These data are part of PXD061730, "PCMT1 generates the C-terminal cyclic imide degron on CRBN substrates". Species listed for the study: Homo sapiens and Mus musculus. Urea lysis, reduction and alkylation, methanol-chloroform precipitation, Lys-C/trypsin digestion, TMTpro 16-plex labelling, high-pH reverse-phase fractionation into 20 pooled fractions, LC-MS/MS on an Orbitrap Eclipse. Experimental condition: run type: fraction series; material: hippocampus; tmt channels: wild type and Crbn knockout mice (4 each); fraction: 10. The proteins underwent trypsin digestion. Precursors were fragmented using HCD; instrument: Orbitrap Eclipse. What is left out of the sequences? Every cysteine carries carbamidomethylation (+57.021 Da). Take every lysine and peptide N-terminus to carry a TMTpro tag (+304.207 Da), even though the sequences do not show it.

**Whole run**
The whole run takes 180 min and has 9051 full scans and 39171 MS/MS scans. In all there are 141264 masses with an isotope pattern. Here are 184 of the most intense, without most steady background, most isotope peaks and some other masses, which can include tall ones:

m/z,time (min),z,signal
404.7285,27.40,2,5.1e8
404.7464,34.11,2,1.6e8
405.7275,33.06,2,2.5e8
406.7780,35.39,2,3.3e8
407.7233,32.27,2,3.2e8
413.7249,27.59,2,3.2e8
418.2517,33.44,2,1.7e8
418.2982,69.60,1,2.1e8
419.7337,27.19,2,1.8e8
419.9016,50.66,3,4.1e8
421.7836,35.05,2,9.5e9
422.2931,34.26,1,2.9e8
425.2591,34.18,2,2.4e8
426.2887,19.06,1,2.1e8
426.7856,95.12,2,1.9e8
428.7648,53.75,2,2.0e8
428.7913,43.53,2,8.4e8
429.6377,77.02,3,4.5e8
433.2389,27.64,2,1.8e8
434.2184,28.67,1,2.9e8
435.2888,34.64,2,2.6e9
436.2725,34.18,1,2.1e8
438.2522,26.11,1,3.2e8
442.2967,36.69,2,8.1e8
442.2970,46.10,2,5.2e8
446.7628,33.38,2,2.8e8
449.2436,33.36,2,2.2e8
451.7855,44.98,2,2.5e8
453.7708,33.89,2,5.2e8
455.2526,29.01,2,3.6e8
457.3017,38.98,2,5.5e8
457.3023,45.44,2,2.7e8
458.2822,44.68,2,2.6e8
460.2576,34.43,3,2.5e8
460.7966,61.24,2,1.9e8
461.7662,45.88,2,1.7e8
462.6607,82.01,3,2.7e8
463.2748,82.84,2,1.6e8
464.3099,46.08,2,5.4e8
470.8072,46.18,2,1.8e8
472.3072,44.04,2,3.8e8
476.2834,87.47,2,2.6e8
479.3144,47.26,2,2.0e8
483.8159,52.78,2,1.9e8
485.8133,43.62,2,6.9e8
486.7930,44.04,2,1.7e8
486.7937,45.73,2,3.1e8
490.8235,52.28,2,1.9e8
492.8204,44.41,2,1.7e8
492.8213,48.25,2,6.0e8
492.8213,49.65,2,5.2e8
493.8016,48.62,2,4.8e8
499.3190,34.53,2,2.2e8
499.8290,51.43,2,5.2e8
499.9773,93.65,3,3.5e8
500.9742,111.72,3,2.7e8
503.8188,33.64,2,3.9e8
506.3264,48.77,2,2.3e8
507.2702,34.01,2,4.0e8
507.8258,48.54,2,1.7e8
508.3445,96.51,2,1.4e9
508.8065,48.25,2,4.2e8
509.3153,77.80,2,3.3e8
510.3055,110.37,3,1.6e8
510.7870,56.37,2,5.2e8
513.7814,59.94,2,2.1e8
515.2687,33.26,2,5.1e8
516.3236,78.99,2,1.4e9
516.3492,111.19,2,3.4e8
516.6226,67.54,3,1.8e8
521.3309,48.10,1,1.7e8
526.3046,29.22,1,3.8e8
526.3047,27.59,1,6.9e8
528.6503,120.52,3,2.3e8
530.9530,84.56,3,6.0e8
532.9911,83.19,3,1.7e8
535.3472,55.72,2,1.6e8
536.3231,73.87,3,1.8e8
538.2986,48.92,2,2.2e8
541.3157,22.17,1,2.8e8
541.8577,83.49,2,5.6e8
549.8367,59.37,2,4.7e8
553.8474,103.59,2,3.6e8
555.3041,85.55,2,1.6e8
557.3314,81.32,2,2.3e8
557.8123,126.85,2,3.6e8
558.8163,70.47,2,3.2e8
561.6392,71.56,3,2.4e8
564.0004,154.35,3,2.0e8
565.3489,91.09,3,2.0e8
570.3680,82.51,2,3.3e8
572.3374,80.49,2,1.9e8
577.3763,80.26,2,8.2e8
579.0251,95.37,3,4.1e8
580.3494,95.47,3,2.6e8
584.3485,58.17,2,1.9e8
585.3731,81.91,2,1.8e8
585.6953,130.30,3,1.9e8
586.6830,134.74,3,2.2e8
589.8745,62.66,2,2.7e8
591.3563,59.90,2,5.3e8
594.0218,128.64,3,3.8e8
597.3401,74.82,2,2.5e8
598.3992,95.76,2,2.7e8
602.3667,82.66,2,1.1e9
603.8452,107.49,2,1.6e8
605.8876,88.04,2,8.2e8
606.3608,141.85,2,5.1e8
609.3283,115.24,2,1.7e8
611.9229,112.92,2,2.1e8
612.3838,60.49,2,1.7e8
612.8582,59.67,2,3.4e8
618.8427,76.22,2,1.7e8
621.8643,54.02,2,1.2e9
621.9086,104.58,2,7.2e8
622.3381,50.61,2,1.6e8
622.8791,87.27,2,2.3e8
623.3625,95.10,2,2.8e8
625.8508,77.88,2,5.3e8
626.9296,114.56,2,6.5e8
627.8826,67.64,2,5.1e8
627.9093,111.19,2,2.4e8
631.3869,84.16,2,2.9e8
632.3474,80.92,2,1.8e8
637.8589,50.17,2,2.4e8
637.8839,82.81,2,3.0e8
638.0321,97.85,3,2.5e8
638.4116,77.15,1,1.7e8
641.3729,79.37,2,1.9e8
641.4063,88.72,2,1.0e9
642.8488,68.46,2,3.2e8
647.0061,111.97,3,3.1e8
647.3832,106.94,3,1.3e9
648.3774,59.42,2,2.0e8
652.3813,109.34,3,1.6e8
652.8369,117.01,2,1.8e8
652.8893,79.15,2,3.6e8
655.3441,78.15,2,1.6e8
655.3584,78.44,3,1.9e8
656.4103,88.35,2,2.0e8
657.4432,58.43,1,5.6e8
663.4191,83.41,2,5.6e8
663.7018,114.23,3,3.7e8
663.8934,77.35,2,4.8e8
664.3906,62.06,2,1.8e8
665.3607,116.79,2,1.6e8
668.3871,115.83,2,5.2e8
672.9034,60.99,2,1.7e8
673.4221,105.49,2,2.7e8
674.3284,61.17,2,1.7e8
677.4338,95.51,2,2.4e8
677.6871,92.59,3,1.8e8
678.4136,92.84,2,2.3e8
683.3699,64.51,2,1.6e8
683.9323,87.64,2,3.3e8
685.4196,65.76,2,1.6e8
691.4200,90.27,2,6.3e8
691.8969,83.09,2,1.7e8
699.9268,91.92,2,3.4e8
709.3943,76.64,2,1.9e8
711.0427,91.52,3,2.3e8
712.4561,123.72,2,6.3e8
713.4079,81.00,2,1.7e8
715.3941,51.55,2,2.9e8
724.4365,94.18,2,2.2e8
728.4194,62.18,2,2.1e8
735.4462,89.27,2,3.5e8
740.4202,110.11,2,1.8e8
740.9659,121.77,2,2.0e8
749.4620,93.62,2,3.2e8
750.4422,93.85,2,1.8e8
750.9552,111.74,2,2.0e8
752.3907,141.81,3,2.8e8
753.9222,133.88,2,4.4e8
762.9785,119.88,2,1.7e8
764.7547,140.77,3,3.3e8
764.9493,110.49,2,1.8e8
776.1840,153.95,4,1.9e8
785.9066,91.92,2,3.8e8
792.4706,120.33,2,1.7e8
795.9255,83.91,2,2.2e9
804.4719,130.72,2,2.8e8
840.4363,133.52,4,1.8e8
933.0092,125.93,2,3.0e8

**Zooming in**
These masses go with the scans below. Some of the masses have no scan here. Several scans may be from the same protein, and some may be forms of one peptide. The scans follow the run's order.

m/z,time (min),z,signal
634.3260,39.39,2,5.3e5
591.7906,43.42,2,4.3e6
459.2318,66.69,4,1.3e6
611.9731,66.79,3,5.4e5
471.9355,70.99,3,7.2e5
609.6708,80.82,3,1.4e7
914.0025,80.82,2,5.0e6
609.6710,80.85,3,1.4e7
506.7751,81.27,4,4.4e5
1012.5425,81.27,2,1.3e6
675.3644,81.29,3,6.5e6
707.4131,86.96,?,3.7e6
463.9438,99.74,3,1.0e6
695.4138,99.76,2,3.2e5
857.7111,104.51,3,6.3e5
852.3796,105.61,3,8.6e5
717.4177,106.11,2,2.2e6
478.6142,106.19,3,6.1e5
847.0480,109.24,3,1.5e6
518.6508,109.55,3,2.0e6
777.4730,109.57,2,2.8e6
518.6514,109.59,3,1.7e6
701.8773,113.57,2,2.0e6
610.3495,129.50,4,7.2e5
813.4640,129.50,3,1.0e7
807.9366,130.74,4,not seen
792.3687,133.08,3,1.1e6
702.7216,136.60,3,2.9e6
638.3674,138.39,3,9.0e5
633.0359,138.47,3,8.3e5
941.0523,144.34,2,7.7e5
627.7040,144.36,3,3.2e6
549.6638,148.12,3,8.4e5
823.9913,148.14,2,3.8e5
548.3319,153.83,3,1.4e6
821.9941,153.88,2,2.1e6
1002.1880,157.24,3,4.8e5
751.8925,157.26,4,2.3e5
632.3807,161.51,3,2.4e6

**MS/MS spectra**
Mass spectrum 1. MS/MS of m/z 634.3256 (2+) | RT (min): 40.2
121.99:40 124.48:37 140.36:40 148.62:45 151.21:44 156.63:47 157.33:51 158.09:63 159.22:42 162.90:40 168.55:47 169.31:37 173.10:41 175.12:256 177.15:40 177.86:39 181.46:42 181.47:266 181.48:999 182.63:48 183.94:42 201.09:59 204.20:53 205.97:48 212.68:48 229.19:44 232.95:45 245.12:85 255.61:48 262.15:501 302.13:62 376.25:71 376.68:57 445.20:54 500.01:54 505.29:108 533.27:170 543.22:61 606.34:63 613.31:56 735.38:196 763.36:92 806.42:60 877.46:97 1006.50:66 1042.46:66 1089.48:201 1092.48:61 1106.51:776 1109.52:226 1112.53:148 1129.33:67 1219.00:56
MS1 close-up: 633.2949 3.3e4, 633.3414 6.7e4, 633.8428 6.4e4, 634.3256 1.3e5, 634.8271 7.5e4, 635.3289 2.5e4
Hits:
  AETEAAESR (0.99)
Source protein: Calmin (Clmn, Q8C5W0)
Matched peaks: 175.12 = y1; 262.15 = y2; 533.27 = y5; 763.36 = y7; 376.25 = b1; 505.29 = b2; 606.34 = b3; 735.38 = b4; 806.42 = b5; 877.46 = b6; 1006.50 = b7; 158.09 = y1-17; 245.12 = y2-17; 445.20 = y4-17; 302.13 = internal TEA

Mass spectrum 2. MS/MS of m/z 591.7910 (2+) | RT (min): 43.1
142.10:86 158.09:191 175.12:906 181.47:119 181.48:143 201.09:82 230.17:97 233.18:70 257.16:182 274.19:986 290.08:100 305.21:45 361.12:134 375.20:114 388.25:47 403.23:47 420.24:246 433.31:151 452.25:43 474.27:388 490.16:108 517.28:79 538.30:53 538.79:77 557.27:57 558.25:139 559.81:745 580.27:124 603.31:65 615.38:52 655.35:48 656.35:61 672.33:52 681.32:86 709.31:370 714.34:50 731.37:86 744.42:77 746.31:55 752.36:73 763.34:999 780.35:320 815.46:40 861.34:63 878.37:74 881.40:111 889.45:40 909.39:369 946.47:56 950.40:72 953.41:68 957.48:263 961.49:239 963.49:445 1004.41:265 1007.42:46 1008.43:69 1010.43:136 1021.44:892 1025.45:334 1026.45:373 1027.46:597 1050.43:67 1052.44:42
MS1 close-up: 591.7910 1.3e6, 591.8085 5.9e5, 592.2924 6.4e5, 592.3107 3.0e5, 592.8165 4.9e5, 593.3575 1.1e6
Hits:
  DCEAEVR (0.99)
Source protein: Serine/threonine-protein phosphatase 2A 65 kDa regulatory subunit A alpha isoform (Ppp2r1a, Q76MZ3) (or a close relative)
Matched peaks: 175.12 = y1; 274.19 = y2; 403.23 = y3; 474.27 = y4; 603.31 = y5; 763.34 = y6; 420.24 = b1; 580.27 = b2; 709.31 = b3; 780.35 = b4; 909.39 = b5; 158.09 = y1-17; 257.16 = y2-17; 746.31 = y6-17; 681.32 = a3; 752.36 = a4; 881.40 = a5; 201.09 = internal EA; 290.08 = internal CE; 361.12 = internal CEA; 490.16 = internal CEAE; 305.21 = intact tag

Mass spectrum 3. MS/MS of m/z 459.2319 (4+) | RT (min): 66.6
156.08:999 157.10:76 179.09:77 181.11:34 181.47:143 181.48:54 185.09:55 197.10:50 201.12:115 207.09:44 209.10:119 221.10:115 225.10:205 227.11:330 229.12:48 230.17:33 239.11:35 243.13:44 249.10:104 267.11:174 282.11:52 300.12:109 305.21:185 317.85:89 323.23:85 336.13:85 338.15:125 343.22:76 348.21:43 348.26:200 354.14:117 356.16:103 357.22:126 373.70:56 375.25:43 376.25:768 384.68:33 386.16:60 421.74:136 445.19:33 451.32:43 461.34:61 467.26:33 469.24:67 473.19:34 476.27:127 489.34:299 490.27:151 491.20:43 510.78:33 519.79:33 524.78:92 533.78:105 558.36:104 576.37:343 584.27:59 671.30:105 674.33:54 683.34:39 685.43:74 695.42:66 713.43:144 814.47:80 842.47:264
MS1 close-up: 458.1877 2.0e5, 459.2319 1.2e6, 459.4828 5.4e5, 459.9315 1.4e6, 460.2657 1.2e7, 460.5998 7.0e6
Hits:
  AISHEHSPSDLEAH (0.99)
Source protein: Serine/threonine-protein phosphatase 2A 65 kDa regulatory subunit A alpha isoform (Ppp2r1a, Q76MZ3)
Matched peaks: 156.08 = y1; 227.11 = y2; 356.16 = y3; 469.24 = y4; 584.27 = y5; 671.30 = y6; 384.68 = y7^2; 376.25 = b1; 489.34 = b2; 576.37 = b3; 713.43 = b4; 357.22 = b4^2; 842.47 = b5; 421.74 = b5^2; 490.27 = b6^2; 533.78 = b7^2; 683.34 = b10^2; 209.10 = y2-18; 338.15 = y3-18; 558.36 = b3-18; 695.42 = b4-18; 348.21 = b4-18^2; 524.78 = b7-18^2; 674.33 = b10-18^2; 348.26 = a1; 461.34 = a2; 685.43 = a4; 814.47 = a5; 157.10 = internal SP-28; 185.09 = internal SP; 197.10 = internal SH-28; 201.12 = internal IS; 207.09 = internal SH-18; 225.10 = internal SH; 229.12 = internal DL; 239.11 = internal HE-28; 243.13 = internal LE; 249.10 = internal HE-18; 267.11 = internal HE; 282.11 = internal PSD-18; 300.12 = internal PSD; 336.13 = internal SHE-18; 354.14 = internal SHE; 445.19 = internal SDLE; 491.20 = internal SHEH; 305.21 = intact tag

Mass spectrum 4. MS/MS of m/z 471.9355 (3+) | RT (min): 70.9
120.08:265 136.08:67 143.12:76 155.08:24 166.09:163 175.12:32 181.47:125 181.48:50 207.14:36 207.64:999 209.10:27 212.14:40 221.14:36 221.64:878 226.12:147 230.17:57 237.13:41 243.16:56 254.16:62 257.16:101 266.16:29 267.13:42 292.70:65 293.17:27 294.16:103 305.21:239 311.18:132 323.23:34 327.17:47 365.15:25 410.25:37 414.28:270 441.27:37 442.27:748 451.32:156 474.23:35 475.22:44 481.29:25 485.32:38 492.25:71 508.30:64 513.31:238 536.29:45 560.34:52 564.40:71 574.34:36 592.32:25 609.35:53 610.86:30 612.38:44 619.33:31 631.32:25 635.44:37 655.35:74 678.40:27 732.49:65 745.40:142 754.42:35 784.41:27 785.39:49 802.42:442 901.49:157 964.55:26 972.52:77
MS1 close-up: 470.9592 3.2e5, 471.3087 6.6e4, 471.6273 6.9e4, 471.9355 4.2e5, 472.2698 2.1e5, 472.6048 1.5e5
Hits:
  HAVGPRPQTF (0.99)
Source protein: Protein kinase C epsilon type (Prkce, P16054)
Matched peaks: 166.09 = y1; 267.13 = y2; 492.25 = y4; 745.40 = y6; 802.42 = y7; 901.49 = y8; 972.52 = y9; 442.27 = b1; 221.64 = b1^2; 513.31 = b2; 257.16 = b2^2; 612.38 = b3; 574.34 = b8^2; 474.23 = y4-18; 475.22 = y4-17; 631.32 = y5-17; 784.41 = y7-18; 785.39 = y7-17; 414.28 = a1; 485.32 = a2; 155.08 = internal GP; 226.12 = internal PQ; 254.16 = internal PR; 311.18 = internal GPR; 327.17 = internal PQT; 410.25 = internal VGPR; 120.08 = imm. F; 305.21 = intact tag

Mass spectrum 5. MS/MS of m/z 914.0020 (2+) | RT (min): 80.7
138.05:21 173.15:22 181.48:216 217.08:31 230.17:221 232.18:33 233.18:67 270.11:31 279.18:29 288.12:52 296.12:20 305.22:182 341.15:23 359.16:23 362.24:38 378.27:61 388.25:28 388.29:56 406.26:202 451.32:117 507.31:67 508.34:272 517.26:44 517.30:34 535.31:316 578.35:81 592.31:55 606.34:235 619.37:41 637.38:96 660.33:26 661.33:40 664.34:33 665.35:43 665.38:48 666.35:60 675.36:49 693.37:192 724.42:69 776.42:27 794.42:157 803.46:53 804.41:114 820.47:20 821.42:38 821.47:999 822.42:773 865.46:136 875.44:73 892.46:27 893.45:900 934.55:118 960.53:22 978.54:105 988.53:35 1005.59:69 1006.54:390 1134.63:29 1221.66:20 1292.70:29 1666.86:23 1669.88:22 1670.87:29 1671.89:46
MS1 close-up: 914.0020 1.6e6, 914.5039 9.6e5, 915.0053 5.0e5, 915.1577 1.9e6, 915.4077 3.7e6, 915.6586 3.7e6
Hits:
  TEASEALPSEGK (0.99)
Source protein: Chromogranin-A (Chga, P26339)
Matched peaks: 451.32 = y1; 508.34 = y2; 637.38 = y3; 724.42 = y4; 821.47 = y5; 934.55 = y6; 1005.59 = y7; 1134.63 = y8; 1221.66 = y9; 1292.70 = y10; 406.26 = b1; 535.31 = b2; 606.34 = b3; 693.37 = b4; 822.42 = b5; 893.45 = b6; 1006.54 = b7; 619.37 = y3-18; 803.46 = y5-18; 517.30 = b2-18; 675.36 = b4-18; 804.41 = b5-18; 875.44 = b6-18; 988.53 = b7-18; 378.27 = a1; 507.31 = a2; 578.35 = a3; 665.38 = a4; 794.42 = a5; 865.46 = a6; 978.54 = a7; 217.08 = internal SE; 270.11 = internal EAS-18; 288.12 = internal EAS; 359.16 = internal ASEA; 305.22 = intact tag

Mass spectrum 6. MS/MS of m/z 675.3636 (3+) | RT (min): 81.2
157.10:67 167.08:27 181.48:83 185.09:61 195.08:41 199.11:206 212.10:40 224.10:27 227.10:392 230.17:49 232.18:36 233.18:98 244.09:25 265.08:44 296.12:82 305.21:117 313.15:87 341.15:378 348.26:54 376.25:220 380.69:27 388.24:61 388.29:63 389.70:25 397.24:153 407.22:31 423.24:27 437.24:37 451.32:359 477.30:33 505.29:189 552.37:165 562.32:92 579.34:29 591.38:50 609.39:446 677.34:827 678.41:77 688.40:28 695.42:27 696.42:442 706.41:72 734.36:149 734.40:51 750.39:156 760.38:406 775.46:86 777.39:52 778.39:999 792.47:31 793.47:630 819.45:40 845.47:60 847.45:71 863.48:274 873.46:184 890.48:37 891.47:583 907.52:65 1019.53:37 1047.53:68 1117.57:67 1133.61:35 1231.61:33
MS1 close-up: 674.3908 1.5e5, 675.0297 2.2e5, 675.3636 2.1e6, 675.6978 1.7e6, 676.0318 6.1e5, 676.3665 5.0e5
Hits:
  AEGDTLPENPSGTK (0.99)
Source protein: Alsin (Als2, Q920R0)
Matched peaks: 451.32 = y1; 552.37 = y2; 609.39 = y3; 696.42 = y4; 793.47 = y5; 397.24 = y5^2; 907.52 = y6; 1133.61 = y8; 376.25 = b1; 505.29 = b2; 562.32 = b3; 677.34 = b4; 778.39 = b5; 891.47 = b6; 1117.57 = b8; 1231.61 = b9; 591.38 = y3-18; 678.41 = y4-18; 775.46 = y5-18; 388.24 = y5-18^2; 1019.53 = y7-17; 760.38 = b5-18; 873.46 = b6-18; 348.26 = a1; 477.30 = a2; 750.39 = a5; 863.48 = a6; 157.10 = internal PS-28; 167.08 = internal PS-18; 185.09 = internal PS; 199.11 = internal PE-28; 212.10 = internal NP; 227.10 = internal PE; 244.09 = internal EN; 341.15 = internal PEN; 305.21 = intact tag

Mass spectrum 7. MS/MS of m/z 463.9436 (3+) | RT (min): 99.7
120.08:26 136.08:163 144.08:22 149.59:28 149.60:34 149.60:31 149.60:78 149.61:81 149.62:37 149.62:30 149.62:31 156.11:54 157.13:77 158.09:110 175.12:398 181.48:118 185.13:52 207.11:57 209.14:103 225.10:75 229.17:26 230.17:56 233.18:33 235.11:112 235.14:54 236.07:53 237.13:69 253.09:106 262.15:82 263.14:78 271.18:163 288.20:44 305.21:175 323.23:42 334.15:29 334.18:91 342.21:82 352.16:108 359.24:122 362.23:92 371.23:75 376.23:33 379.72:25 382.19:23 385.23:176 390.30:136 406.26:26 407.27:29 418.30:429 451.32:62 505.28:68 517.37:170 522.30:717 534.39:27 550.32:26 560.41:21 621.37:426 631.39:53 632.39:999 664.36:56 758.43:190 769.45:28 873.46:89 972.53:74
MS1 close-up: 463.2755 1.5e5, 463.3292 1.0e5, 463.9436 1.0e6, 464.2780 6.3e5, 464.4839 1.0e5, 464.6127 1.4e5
Hits:
  LVDHVYAIR (0.99)
Source protein: Serine/threonine-protein phosphatase 2A 65 kDa regulatory subunit A alpha isoform (Ppp2r1a, Q76MZ3) (or a close relative)
Matched peaks: 175.12 = y1; 288.20 = y2; 359.24 = y3; 522.30 = y4; 621.37 = y5; 758.43 = y6; 379.72 = y6^2; 873.46 = y7; 972.53 = y8; 418.30 = b1; 517.37 = b2; 632.39 = b3; 769.45 = b4; 385.23 = b4^2; 158.09 = y1-17; 271.18 = y2-17; 342.21 = y3-17; 505.28 = y4-17; 376.23 = b4-18^2; 390.30 = a1; 157.13 = internal AI-28; 185.13 = internal AI; 207.11 = internal YA-28; 209.14 = internal HV-28; 225.10 = internal DH-28; 235.11 = internal YA; 235.14 = internal VY-28; 237.13 = internal HV; 253.09 = internal DH; 263.14 = internal VY; 334.18 = internal VYA; 352.16 = internal VDH; 136.08 = imm. Y; 305.21 = intact tag

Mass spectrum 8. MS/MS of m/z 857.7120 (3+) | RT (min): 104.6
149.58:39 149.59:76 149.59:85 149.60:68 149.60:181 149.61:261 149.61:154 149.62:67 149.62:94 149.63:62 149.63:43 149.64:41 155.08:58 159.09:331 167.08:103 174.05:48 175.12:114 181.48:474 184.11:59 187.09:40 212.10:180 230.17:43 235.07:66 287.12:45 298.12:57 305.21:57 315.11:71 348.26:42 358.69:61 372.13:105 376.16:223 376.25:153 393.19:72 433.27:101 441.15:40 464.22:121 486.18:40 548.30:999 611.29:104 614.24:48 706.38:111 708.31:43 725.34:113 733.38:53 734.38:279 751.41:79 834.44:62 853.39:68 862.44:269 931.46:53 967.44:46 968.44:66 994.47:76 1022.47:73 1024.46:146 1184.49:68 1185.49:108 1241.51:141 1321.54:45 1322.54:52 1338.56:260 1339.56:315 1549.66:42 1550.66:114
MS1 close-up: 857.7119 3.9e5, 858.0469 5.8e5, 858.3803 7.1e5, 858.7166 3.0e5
Hits:
  AGDWQCPNPGCGNQNFAW(diox)R (0.90)
Source protein: RNA-binding protein EWS (Ewsr1, Q61545)
Matched peaks: 175.12 = y1; 393.19 = y2; 464.22 = y3; 611.29 = y4; 725.34 = y5; 853.39 = y6; 967.44 = y7; 1024.46 = y8; 1184.49 = y9; 1241.51 = y10; 1338.56 = y11; 1549.66 = y13; 376.25 = b1; 433.27 = b2; 548.30 = b3; 734.38 = b4; 862.44 = b5; 1022.47 = b6; 376.16 = y2-17; 708.31 = y5-17; 1321.54 = y11-17; 348.26 = a1; 706.38 = a4; 834.44 = a5; 994.47 = a6; 155.08 = internal PG; 184.11 = internal PN-28; 212.10 = internal PN; 315.11 = internal PGC; 372.13 = internal CPN; 486.18 = internal PGCGN; 614.24 = internal PGCGNQ; 159.09 = imm. W; 305.21 = intact tag; 1322.54 = y11-17 M+1; 1339.56 = y11 M+1

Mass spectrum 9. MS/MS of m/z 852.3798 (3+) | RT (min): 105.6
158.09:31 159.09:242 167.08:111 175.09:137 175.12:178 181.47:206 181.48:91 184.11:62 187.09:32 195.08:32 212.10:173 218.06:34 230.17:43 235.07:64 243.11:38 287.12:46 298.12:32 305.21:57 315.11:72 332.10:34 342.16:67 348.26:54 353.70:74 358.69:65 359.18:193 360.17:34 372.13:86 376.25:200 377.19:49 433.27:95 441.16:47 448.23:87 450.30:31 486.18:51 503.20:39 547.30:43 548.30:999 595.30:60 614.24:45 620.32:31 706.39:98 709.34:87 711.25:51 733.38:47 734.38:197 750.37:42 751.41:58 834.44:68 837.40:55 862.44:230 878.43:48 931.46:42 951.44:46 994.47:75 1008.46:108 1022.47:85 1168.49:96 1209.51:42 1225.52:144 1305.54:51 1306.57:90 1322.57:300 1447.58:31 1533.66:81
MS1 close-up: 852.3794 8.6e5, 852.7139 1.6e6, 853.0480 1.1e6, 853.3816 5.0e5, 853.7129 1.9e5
Relative to scan 8, this peptide measures about 16.00 Da lighter. Recurring here: scan 8's b1, b2, b3, b4, b5, b6 and y1. Moved by the same mass: scan 8's y2 to 377.19, y3 to 448.23, y4 to 595.30, y5 to 709.34, y6 to 837.40.
Hits:
  AGDWQCPNPGCGNQNFAW(ox)R (0.90)
Source protein: RNA-binding protein EWS (Ewsr1, Q61545)
Matched peaks: 175.12 = y1; 377.19 = y2; 448.23 = y3; 595.30 = y4; 709.34 = y5; 837.40 = y6; 951.44 = y7; 1008.46 = y8; 1168.49 = y9; 1225.52 = y10; 1322.57 = y11; 1533.66 = y13; 376.25 = b1; 433.27 = b2; 548.30 = b3; 734.38 = b4; 862.44 = b5; 1022.47 = b6; 158.09 = y1-17; 359.18 = y2-18; 360.17 = y2-17; 1305.54 = y11-17; 348.26 = a1; 706.39 = a4; 834.44 = a5; 994.47 = a6; 184.11 = internal PN-28; 212.10 = internal PN; 218.06 = internal GC; 243.11 = internal NQ; 315.11 = internal PGC; 332.10 = internal CGN; 372.13 = internal CPN; 486.18 = internal PGCGN; 614.24 = internal PGCGNQ; 159.09 = imm. W; 305.21 = intact tag

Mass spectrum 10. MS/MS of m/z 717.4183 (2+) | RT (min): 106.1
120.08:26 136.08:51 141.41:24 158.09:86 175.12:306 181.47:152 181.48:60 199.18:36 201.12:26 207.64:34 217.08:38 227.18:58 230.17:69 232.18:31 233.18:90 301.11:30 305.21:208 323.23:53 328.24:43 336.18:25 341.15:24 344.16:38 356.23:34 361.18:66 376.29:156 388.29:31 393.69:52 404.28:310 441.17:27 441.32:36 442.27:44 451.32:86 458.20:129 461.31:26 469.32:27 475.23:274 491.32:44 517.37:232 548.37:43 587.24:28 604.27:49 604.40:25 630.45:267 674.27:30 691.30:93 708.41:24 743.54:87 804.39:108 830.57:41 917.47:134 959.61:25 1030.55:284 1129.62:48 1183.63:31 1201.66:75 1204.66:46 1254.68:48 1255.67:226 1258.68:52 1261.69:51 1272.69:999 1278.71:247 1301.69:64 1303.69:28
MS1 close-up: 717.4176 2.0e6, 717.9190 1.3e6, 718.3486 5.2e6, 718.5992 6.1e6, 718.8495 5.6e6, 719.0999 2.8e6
Hits:
  VLLLSENGER (0.99)
Source protein: Calmin (Clmn, Q8C5W0)
Matched peaks: 175.12 = y1; 361.18 = y3; 475.23 = y4; 604.27 = y5; 691.30 = y6; 804.39 = y7; 917.47 = y8; 1030.55 = y9; 404.28 = b1; 517.37 = b2; 630.45 = b3; 743.54 = b4; 830.57 = b5; 959.61 = b6; 158.09 = y1-17; 344.16 = y3-17; 458.20 = y4-17; 587.24 = y5-17; 674.27 = y6-17; 393.69 = y7-18^2; 376.29 = a1; 708.41 = parent-18^2; 199.18 = internal LL-28; 201.12 = internal LS; 217.08 = internal SE; 227.18 = internal LL; 301.11 = internal ENG; 305.21 = intact tag

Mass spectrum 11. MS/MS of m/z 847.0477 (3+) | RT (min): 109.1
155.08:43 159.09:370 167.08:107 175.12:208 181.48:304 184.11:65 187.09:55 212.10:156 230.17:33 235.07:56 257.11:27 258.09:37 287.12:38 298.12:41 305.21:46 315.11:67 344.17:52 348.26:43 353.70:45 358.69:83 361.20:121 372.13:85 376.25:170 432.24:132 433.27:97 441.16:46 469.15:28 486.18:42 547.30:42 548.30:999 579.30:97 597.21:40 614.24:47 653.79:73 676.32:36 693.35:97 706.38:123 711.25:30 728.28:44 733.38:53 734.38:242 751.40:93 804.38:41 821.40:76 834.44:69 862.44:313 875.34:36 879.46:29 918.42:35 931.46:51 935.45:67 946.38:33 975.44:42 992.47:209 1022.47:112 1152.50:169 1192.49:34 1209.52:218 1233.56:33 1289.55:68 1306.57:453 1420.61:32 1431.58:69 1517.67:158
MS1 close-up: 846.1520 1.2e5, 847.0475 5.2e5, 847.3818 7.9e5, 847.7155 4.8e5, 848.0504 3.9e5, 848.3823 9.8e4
Compared with scan 9, this peptide measures about 16.00 Da lighter. Shared peaks include scan 9's b1, b2, b3, b4, b5, b6 and y1. Shifted by that mass: that scan's y2 to 361.20, y3 to 432.24, y4 to 579.30, y5 to 693.35, y6 to 821.40.
Hits:
  AGDWQCPNPGCGNQNFAWR (0.99)
Source protein: RNA-binding protein EWS (Ewsr1, Q61545)
Matched peaks: 175.12 = y1; 361.20 = y2; 432.24 = y3; 579.30 = y4; 693.35 = y5; 821.40 = y6; 935.45 = y7; 992.47 = y8; 1152.50 = y9; 1209.52 = y10; 1306.57 = y11; 653.79 = y11^2; 1420.61 = y12; 1517.67 = y13; 376.25 = b1; 433.27 = b2; 548.30 = b3; 734.38 = b4; 862.44 = b5; 1022.47 = b6; 1233.56 = b8; 344.17 = y2-17; 676.32 = y5-17; 804.38 = y6-17; 918.42 = y7-17; 975.44 = y8-17; 1192.49 = y10-17; 1289.55 = y11-17; 348.26 = a1; 706.38 = a4; 834.44 = a5; 155.08 = internal PG; 184.11 = internal PN-28; 212.10 = internal PN; 258.09 = internal CP; 315.11 = internal PGC; 372.13 = internal CPN; 486.18 = internal PGCGN; 614.24 = internal PGCGNQ; 159.09 = imm. W; 305.21 = intact tag

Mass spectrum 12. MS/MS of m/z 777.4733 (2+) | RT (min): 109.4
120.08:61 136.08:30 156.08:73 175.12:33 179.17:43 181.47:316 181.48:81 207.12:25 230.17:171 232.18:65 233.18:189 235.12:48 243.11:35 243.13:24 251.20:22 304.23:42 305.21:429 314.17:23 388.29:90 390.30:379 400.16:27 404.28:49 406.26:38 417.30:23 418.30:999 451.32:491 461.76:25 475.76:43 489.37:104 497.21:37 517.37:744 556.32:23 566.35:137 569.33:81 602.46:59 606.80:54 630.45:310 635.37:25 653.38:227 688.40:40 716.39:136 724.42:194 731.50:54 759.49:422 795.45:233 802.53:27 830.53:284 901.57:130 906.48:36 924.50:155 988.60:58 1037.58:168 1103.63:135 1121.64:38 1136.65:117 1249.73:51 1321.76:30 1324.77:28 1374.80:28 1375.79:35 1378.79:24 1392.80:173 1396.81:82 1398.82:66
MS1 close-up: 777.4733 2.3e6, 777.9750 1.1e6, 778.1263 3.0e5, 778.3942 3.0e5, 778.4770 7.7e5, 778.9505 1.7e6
Hits:
  LVLEAASDK (0.99)
Source protein: Calmin (Clmn, Q8C5W0)
Matched peaks: 451.32 = y1; 566.35 = y2; 653.38 = y3; 724.42 = y4; 795.45 = y5; 924.50 = y6; 1037.58 = y7; 1136.65 = y8; 418.30 = b1; 517.37 = b2; 630.45 = b3; 759.49 = b4; 830.53 = b5; 901.57 = b6; 988.60 = b7; 1103.63 = b8; 635.37 = y3-18; 906.48 = y6-18; 390.30 = a1; 489.37 = a2; 602.46 = a3; 731.50 = a4; 802.53 = a5; 243.13 = internal LE; 314.17 = internal LEA; 305.21 = intact tag

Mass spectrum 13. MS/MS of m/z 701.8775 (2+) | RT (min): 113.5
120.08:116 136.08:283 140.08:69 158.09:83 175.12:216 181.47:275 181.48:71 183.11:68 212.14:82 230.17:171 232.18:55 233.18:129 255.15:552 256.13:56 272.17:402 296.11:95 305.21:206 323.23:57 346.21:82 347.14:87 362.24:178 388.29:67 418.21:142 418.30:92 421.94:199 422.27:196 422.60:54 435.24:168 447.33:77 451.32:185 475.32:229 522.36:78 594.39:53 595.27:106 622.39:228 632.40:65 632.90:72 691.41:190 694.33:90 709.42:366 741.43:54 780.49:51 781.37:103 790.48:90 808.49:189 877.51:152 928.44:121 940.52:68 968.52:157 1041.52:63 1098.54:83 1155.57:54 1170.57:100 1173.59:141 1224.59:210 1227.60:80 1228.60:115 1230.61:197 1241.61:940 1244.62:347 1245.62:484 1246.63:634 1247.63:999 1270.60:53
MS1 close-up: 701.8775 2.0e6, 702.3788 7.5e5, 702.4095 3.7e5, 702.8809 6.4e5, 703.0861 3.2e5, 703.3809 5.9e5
Hits:
  GLFSVCYPR (0.99)
Source protein: Serine/threonine-protein phosphatase 2A 65 kDa regulatory subunit A alpha isoform (Ppp2r1a, Q76MZ3) (or a close relative)
Matched peaks: 175.12 = y1; 272.17 = y2; 435.24 = y3; 595.27 = y4; 694.33 = y5; 781.37 = y6; 928.44 = y7; 1041.52 = y8; 362.24 = b1; 475.32 = b2; 622.39 = b3; 709.42 = b4; 808.49 = b5; 968.52 = b6; 158.09 = y1-17; 255.15 = y2-17; 418.21 = y3-17; 691.41 = b4-18; 790.48 = b5-18; 447.33 = a2; 594.39 = a3; 780.49 = a5; 940.52 = a6; 347.14 = internal SVC; 120.08 = imm. F; 136.08 = imm. Y; 305.21 = intact tag

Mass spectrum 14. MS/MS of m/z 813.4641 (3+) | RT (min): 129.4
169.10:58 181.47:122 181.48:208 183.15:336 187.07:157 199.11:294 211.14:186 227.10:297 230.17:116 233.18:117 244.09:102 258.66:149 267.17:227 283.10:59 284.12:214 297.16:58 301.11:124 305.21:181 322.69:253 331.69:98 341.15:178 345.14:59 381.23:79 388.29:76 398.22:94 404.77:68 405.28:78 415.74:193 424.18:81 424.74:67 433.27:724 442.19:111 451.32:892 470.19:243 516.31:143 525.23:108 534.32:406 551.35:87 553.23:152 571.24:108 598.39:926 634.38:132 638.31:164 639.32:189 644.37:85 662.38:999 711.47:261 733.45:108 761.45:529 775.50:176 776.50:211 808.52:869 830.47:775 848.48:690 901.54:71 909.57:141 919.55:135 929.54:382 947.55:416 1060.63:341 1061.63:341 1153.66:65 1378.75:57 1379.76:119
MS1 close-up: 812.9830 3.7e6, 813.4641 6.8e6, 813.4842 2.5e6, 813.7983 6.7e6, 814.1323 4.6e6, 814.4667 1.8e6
Hits:
  QTQVSVLPEGGETPLFK (0.99)
Source protein: Gelsolin (Gsn, P13020)
Matched peaks: 451.32 = y1; 598.39 = y2; 711.47 = y3; 808.52 = y4; 404.77 = y4^2; 909.57 = y5; 1378.75 = y10; 433.27 = b1; 534.32 = b2; 662.38 = b3; 761.45 = b4; 848.48 = b5; 947.55 = b6; 1060.63 = b7; 516.31 = b2-18; 644.37 = b3-18; 830.47 = b5-18; 929.54 = b6-18; 405.28 = a1; 634.38 = a3; 733.45 = a4; 919.55 = a6; 183.15 = internal LP-28; 187.07 = internal EG; 199.11 = internal TP; 211.14 = internal LP; 227.10 = internal PE; 244.09 = internal EGG; 284.12 = internal PEG; 341.15 = internal PEGG; 345.14 = internal GGET; 470.19 = internal PEGGE; 571.24 = internal PEGGET; 305.21 = intact tag; 1061.63 = b7 M+1

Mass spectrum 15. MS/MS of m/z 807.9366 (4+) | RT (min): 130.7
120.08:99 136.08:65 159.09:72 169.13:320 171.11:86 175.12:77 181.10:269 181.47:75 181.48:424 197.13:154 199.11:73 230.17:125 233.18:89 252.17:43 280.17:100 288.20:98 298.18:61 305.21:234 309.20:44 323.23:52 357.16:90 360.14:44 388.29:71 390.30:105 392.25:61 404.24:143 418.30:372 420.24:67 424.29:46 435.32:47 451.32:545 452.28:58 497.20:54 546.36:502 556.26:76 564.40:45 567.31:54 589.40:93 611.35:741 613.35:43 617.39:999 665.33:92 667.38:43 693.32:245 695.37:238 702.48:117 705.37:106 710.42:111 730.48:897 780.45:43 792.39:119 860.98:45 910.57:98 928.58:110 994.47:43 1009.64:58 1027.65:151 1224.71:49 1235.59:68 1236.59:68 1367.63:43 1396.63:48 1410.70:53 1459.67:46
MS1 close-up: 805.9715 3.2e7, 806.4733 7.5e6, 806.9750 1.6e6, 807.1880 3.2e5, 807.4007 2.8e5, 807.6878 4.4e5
Hits:
  IQALPTVPVTEEHVGSGLECPVCK (0.90)
Source protein: E3 ubiquitin-protein ligase RNF126 (Rnf126, Q91YL2)
Matched peaks: 451.32 = y1; 611.35 = y2; 710.42 = y3; 404.24 = y4^2; 1410.70 = y10; 418.30 = b1; 546.36 = b2; 617.39 = b3; 730.48 = b4; 928.58 = b6; 1027.65 = b7; 994.47 = y15-18^2; 910.57 = b6-18; 1009.64 = b7-18; 390.30 = a1; 589.40 = a3; 702.48 = a4; 169.13 = internal VP-28; 171.11 = internal GL; 181.10 = internal PT-18; 197.13 = internal VP; 199.11 = internal PT; 280.17 = internal PTV-18; 298.18 = internal PTV; 357.16 = internal CPV; 360.14 = internal TEE; 497.20 = internal TEEH; 556.26 = internal PVTEE; 693.32 = internal PVTEEH; 305.21 = intact tag

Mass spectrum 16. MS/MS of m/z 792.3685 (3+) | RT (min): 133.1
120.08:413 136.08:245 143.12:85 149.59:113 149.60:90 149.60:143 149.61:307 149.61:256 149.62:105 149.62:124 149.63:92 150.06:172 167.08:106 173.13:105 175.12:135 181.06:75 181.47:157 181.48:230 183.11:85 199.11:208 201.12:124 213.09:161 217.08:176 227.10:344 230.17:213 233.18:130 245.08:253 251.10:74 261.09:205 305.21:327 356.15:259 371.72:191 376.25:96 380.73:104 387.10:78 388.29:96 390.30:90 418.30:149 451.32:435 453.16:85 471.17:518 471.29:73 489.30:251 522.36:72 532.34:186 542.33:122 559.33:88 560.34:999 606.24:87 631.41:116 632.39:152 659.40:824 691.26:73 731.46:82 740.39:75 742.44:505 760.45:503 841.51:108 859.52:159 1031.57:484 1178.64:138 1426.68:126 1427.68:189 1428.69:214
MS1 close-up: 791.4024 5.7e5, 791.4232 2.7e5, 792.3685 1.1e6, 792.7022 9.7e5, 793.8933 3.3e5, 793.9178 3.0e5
Hits:
  PSAVTVGDFPEEDYGLDEM (0.90)
Source protein: Tubulin-folding cofactor B (Tbcb, Q9D1E6)
Matched peaks: 150.06 = y1; 489.30 = b2; 560.34 = b3; 659.40 = b4; 760.45 = b5; 859.52 = b6; 1031.57 = b8; 1178.64 = b9; 261.09 = y2-18; 471.29 = b2-18; 542.33 = b3-18; 742.44 = b5-18; 841.51 = b6-18; 532.34 = a3; 631.41 = a4; 173.13 = internal VT-28; 183.11 = internal VT-18; 199.11 = internal PE-28; 201.12 = internal VT; 217.08 = internal ED-28; 227.10 = internal PE; 245.08 = internal ED; 356.15 = internal PEE; 471.17 = internal PEED; 691.26 = internal PEEDYG; 120.08 = imm. F; 136.08 = imm. Y; 305.21 = intact tag

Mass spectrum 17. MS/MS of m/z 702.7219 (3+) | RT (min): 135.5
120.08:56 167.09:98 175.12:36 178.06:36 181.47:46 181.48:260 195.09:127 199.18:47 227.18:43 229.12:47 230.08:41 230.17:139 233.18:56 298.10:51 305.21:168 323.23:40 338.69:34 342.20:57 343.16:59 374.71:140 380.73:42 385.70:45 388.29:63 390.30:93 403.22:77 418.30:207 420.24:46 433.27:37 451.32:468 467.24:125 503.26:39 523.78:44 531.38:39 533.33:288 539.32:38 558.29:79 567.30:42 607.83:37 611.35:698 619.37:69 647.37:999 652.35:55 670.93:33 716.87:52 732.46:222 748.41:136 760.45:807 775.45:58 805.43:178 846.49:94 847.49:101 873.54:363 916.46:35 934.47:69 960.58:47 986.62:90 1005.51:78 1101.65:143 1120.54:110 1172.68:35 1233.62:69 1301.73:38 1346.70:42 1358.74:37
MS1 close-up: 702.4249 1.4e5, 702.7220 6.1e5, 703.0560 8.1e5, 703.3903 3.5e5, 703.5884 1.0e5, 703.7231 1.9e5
Hits:
  LDNILLDAEGHCK (0.99)
Source protein: Protein kinase C epsilon type (Prkce, P16054)
Matched peaks: 451.32 = y1; 611.35 = y2; 748.41 = y3; 374.71 = y3^2; 805.43 = y4; 403.22 = y4^2; 934.47 = y5; 1005.51 = y6; 503.26 = y6^2; 1120.54 = y7; 1233.62 = y8; 1346.70 = y9; 418.30 = b1; 533.33 = b2; 647.37 = b3; 760.45 = b4; 873.54 = b5; 986.62 = b6; 1101.65 = b7; 1172.68 = b8; 1301.73 = b9; 1358.74 = b10; 916.46 = y5-18; 390.30 = a1; 619.37 = a3; 732.46 = a4; 167.09 = internal GH-28; 195.09 = internal GH; 199.18 = internal IL-28; 227.18 = internal IL; 229.12 = internal LD; 230.08 = internal DN; 298.10 = internal HC; 342.20 = internal LLD; 343.16 = internal DNI; 305.21 = intact tag

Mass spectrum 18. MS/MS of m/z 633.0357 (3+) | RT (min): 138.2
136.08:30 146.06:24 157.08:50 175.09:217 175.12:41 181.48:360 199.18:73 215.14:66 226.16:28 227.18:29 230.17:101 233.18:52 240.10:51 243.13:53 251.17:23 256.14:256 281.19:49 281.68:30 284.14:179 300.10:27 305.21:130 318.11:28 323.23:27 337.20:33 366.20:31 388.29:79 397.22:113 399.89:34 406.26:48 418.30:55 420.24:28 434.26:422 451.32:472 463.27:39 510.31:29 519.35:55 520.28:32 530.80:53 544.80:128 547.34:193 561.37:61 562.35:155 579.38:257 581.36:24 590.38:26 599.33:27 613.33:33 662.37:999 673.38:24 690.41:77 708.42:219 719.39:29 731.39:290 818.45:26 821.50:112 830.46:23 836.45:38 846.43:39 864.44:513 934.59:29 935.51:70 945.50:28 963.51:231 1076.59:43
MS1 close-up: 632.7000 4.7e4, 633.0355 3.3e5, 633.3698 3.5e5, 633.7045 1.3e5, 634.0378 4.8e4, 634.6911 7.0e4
Hits:
  EIDW(ox)VLLEQK (0.90)
Source protein: Protein kinase C epsilon type (Prkce, P16054)
Matched peaks: 451.32 = y1; 226.16 = y1^2; 579.38 = y2; 708.42 = y3; 821.50 = y4; 934.59 = y5; 434.26 = b1; 547.34 = b2; 662.37 = b3; 864.44 = b4; 963.51 = b5; 1076.59 = b6; 561.37 = y2-18; 562.35 = y2-17; 281.68 = y2-17^2; 690.41 = y3-18; 846.43 = b4-18; 945.50 = b5-18; 406.26 = a1; 519.35 = a2; 836.45 = a4; 935.51 = a5; 199.18 = internal LL-28; 215.14 = internal LE-28; 227.18 = internal LL; 243.13 = internal LE; 318.11 = internal DW(ox); 305.21 = intact tag

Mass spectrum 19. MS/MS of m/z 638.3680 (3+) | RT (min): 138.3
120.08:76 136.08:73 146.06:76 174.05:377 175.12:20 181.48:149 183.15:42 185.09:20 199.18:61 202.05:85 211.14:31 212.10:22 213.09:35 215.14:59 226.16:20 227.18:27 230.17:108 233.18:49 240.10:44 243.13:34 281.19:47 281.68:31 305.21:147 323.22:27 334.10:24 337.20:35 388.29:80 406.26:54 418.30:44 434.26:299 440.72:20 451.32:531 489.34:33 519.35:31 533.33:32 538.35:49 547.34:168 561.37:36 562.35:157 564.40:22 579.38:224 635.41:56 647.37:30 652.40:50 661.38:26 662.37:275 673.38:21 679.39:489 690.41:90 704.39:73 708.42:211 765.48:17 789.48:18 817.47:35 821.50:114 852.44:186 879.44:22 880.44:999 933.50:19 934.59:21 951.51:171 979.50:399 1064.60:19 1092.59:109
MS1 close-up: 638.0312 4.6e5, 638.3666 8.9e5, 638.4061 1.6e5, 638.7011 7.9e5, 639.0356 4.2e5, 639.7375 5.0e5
Compared with scan 18, the neutral mass is about 16.00 Da heavier. Shared peaks include scan 18's b2, b3, y1, y1^2, y2, y3, y4 and y5. Shifted by that mass: that scan's b4 to 880.44, b5 to 979.50, b6 to 1092.59.
Hits:
  EIDW(diox)VLLEQK (0.90)
Source protein: Protein kinase C epsilon type (Prkce, P16054)
Matched peaks: 451.32 = y1; 226.16 = y1^2; 579.38 = y2; 708.42 = y3; 821.50 = y4; 934.59 = y5; 434.26 = b1; 547.34 = b2; 662.37 = b3; 880.44 = b4; 979.50 = b5; 1092.59 = b6; 561.37 = y2-18; 562.35 = y2-17; 281.68 = y2-17^2; 690.41 = y3-18; 406.26 = a1; 519.35 = a2; 852.44 = a4; 951.51 = a5; 1064.60 = a6; 199.18 = internal LL-28; 215.14 = internal LE-28; 227.18 = internal LL; 243.13 = internal LE; 334.10 = internal DW(diox); 305.21 = intact tag

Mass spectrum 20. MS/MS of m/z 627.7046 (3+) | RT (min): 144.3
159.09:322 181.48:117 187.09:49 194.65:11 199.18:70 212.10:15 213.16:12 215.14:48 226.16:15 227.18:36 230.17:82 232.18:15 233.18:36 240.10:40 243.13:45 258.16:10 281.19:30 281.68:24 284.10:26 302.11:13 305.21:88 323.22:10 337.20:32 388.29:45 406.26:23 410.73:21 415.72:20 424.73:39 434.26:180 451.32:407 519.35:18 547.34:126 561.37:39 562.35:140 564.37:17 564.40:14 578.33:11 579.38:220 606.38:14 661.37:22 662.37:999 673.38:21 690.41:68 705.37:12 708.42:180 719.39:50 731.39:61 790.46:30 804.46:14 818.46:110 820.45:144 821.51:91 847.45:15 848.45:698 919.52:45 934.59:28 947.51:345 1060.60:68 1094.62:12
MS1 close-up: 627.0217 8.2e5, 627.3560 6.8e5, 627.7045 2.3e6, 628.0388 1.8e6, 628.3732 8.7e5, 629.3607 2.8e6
Against scan 18, the neutral mass is about 15.99 Da lighter. Shared peaks include scan 18's b2, b3, y1, y1^2, y2, y3, y4 and y5. Moved by the same mass: scan 18's b4 to 848.45, b5 to 947.51, b6 to 1060.60.
Hits:
  EIDWVLLEQK (0.99)
Source protein: Protein kinase C epsilon type (Prkce, P16054)
Matched peaks: 451.32 = y1; 226.16 = y1^2; 579.38 = y2; 708.42 = y3; 821.51 = y4; 934.59 = y5; 434.26 = b1; 547.34 = b2; 662.37 = b3; 848.45 = b4; 947.51 = b5; 1060.60 = b6; 561.37 = y2-18; 562.35 = y2-17; 281.68 = y2-17^2; 690.41 = y3-18; 406.26 = a1; 519.35 = a2; 820.45 = a4; 919.52 = a5; 199.18 = internal LL-28; 213.16 = internal VL; 215.14 = internal LE-28; 227.18 = internal LL; 243.13 = internal LE; 302.11 = internal DW; 159.09 = imm. W; 305.21 = intact tag

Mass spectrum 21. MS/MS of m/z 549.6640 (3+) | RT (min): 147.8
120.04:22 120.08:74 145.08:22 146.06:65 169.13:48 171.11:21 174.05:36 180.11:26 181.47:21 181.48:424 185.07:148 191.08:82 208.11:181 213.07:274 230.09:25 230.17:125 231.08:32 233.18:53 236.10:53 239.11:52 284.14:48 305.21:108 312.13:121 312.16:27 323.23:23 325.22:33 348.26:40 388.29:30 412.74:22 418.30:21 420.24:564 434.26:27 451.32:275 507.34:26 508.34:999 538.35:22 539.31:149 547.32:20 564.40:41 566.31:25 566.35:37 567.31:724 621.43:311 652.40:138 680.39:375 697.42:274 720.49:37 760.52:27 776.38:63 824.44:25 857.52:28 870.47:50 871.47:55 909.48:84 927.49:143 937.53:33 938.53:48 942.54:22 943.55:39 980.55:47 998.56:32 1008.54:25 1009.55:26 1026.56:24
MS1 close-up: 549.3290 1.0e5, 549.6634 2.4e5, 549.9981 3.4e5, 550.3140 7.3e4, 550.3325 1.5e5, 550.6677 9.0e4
Hits:
  DFIW(kyn)GVIGK (0.90)
Source protein: Protein kinase C epsilon type (Prkce, P16054)
Matched peaks: 451.32 = y1; 508.34 = y2; 621.43 = y3; 720.49 = y4; 420.24 = b1; 567.31 = b2; 680.39 = b3; 870.47 = b4; 927.49 = b5; 1026.56 = b6; 909.48 = b5-18; 1008.54 = b6-18; 539.31 = a2; 652.40 = a3; 998.56 = a6; 171.11 = internal IG; 120.08 = imm. F; 305.21 = intact tag; 871.47 = b4 M+1; 1009.55 = b6-18 M+1

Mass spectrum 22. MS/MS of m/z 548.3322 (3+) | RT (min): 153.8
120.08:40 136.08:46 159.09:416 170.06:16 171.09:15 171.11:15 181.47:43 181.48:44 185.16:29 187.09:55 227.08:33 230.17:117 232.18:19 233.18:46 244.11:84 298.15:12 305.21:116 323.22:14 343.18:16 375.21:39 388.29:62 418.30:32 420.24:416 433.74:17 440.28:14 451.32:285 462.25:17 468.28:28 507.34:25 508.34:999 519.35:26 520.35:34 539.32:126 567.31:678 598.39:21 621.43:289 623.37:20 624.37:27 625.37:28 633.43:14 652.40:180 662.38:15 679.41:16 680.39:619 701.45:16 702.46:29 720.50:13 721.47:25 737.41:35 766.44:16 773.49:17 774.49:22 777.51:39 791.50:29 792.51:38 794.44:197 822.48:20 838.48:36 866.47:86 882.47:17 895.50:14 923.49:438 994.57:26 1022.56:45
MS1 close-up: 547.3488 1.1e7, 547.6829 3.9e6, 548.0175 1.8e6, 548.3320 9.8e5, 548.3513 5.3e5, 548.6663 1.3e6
Relative to scan 21, this peptide measures about 4.00 Da lighter. The peaks in common include scan 21's b1, b2, b3, y1, y2, y3 and y4. Shifted by that mass: scan 21's b4 to 866.47, b5 to 923.49, b6 to 1022.56.
Hits:
  DFIWGVIGK (0.99)
Source protein: Protein kinase C epsilon type (Prkce, P16054)
Matched peaks: 451.32 = y1; 508.34 = y2; 621.43 = y3; 720.50 = y4; 777.51 = y5; 420.24 = b1; 567.31 = b2; 680.39 = b3; 866.47 = b4; 923.49 = b5; 1022.56 = b6; 662.38 = b3-18; 539.32 = a2; 652.40 = a3; 838.48 = a4; 895.50 = a5; 994.57 = a6; 171.11 = internal IG; 244.11 = internal WG; 343.18 = internal WGV; 120.08 = imm. F; 159.09 = imm. W; 305.21 = intact tag

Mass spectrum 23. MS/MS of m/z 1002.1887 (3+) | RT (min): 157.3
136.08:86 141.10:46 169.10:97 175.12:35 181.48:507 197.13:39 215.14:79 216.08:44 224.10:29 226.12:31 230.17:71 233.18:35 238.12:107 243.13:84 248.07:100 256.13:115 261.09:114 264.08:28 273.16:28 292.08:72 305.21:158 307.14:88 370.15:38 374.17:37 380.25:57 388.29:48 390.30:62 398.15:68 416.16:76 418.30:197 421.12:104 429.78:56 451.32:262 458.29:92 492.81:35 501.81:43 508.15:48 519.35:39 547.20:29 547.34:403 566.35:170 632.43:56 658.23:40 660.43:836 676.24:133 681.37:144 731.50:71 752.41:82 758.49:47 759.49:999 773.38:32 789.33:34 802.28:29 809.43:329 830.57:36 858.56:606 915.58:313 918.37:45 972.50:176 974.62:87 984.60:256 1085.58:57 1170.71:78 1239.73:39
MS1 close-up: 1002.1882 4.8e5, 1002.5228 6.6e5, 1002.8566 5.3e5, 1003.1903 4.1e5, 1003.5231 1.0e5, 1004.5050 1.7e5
Hits:
  LELVVGSPASCMELELYGADDK (0.99)
Source protein: Tubulin-folding cofactor B (Tbcb, Q9D1E6)
Matched peaks: 451.32 = y1; 566.35 = y2; 681.37 = y3; 752.41 = y4; 809.43 = y5; 972.50 = y6; 1085.58 = y7; 418.30 = b1; 547.34 = b2; 660.43 = b3; 759.49 = b4; 858.56 = b5; 915.58 = b6; 1170.71 = b9; 984.60 = b7-18; 1239.73 = b10-18; 390.30 = a1; 519.35 = a2; 632.43 = a3; 731.50 = a4; 830.57 = a5; 141.10 = internal PA-28; 169.10 = internal PA; 215.14 = internal EL-28; 238.12 = internal SPA-18; 243.13 = internal EL; 248.07 = internal SC; 256.13 = internal SPA; 261.09 = internal ME; 264.08 = internal CM-28; 292.08 = internal CM; 374.17 = internal MEL; 416.16 = internal PASC; 421.12 = internal CME; 508.15 = internal SCME; 547.20 = internal PASCM; 676.24 = internal PASCME; 136.08 = imm. Y; 305.21 = intact tag

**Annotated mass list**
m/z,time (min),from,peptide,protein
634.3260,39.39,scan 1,AETEAAESR,Clmn
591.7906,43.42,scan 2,DCEAEVR,Ppp2r1a (or a close relative)
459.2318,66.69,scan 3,AISHEHSPSDLEAH,Ppp2r1a
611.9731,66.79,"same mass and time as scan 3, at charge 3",AISHEHSPSDLEAH,Ppp2r1a
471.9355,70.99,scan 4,HAVGPRPQTF,Prkce
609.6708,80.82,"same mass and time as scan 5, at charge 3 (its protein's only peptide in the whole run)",TEASEALPSEGK,Chga (rests on one peptide)
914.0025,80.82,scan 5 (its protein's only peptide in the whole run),TEASEALPSEGK,Chga (rests on one peptide)
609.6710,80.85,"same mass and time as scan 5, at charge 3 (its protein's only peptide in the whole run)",TEASEALPSEGK,Chga (rests on one peptide)
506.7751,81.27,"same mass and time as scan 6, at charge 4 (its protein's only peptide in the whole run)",AEGDTLPENPSGTK,Als2 (rests on one peptide)
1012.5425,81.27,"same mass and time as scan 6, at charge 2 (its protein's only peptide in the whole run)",AEGDTLPENPSGTK,Als2 (rests on one peptide)
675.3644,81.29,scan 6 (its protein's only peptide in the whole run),AEGDTLPENPSGTK,Als2 (rests on one peptide)
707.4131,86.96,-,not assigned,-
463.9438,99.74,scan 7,LVDHVYAIR,Ppp2r1a (or a close relative)
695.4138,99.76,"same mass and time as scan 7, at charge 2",LVDHVYAIR,Ppp2r1a (or a close relative)
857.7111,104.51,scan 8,AGDWQCPNPGCGNQNFAW(diox)R,Ewsr1
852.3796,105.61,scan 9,AGDWQCPNPGCGNQNFAW(ox)R,Ewsr1
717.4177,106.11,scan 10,VLLLSENGER,Clmn
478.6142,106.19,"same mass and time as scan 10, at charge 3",VLLLSENGER,Clmn
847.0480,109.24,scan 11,AGDWQCPNPGCGNQNFAWR,Ewsr1
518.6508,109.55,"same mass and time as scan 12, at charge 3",LVLEAASDK,Clmn
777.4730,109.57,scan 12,LVLEAASDK,Clmn
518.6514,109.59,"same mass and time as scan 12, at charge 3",LVLEAASDK,Clmn
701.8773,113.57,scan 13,GLFSVCYPR,Ppp2r1a (or a close relative)
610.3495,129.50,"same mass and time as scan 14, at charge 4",QTQVSVLPEGGETPLFK,Gsn
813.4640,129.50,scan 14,QTQVSVLPEGGETPLFK,Gsn
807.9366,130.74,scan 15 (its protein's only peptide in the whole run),IQALPTVPVTEEHVGSGLECPVCK,Rnf126 (rests on one peptide)
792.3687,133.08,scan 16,PSAVTVGDFPEEDYGLDEM,Tbcb
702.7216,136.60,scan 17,LDNILLDAEGHCK,Prkce
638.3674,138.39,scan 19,EIDW(diox)VLLEQK,Prkce
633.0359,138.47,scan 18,EIDW(ox)VLLEQK,Prkce
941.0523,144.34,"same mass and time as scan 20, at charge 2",EIDWVLLEQK,Prkce
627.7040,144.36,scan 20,EIDWVLLEQK,Prkce
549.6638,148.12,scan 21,DFIW(kyn)GVIGK,Prkce
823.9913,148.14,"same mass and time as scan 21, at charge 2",DFIW(kyn)GVIGK,Prkce
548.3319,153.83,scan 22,DFIWGVIGK,Prkce
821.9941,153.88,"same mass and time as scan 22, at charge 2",DFIWGVIGK,Prkce
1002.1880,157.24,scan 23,LELVVGSPASCMELELYGADDK,Tbcb
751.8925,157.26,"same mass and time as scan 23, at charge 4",LELVVGSPASCMELELYGADDK,Tbcb
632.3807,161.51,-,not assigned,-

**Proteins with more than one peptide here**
- Scans 1, 10 and 12: 3 peptides of Calmin (Clmn, Q8C5W0). These scans cover residues 325-334, 485-493 and 624-632 of its 1052 residues.
- Scans 2, 3, 7 and 13: 4 peptides of Serine/threonine-protein phosphatase 2A 65 kDa regulatory subunit A alpha isoform (Ppp2r1a, Q76MZ3). These scans cover residues 114-127, 149-157, 293-299 and 451-459 of its 589 residues. 3 of the peptides could also come from a close relative.
- Scans 4, 17, 18, 19, 20, 21 and 22: 4 peptides of Protein kinase C epsilon type (Prkce, P16054). These scans cover residues 27-36, 188-196, 535-547 and 670-679 of its 737 residues.
- Scans 16 and 23: 2 peptides of Tubulin-folding cofactor B (Tbcb, Q9D1E6). These scans cover residues 41-62 and 226-244 of its 244 residues.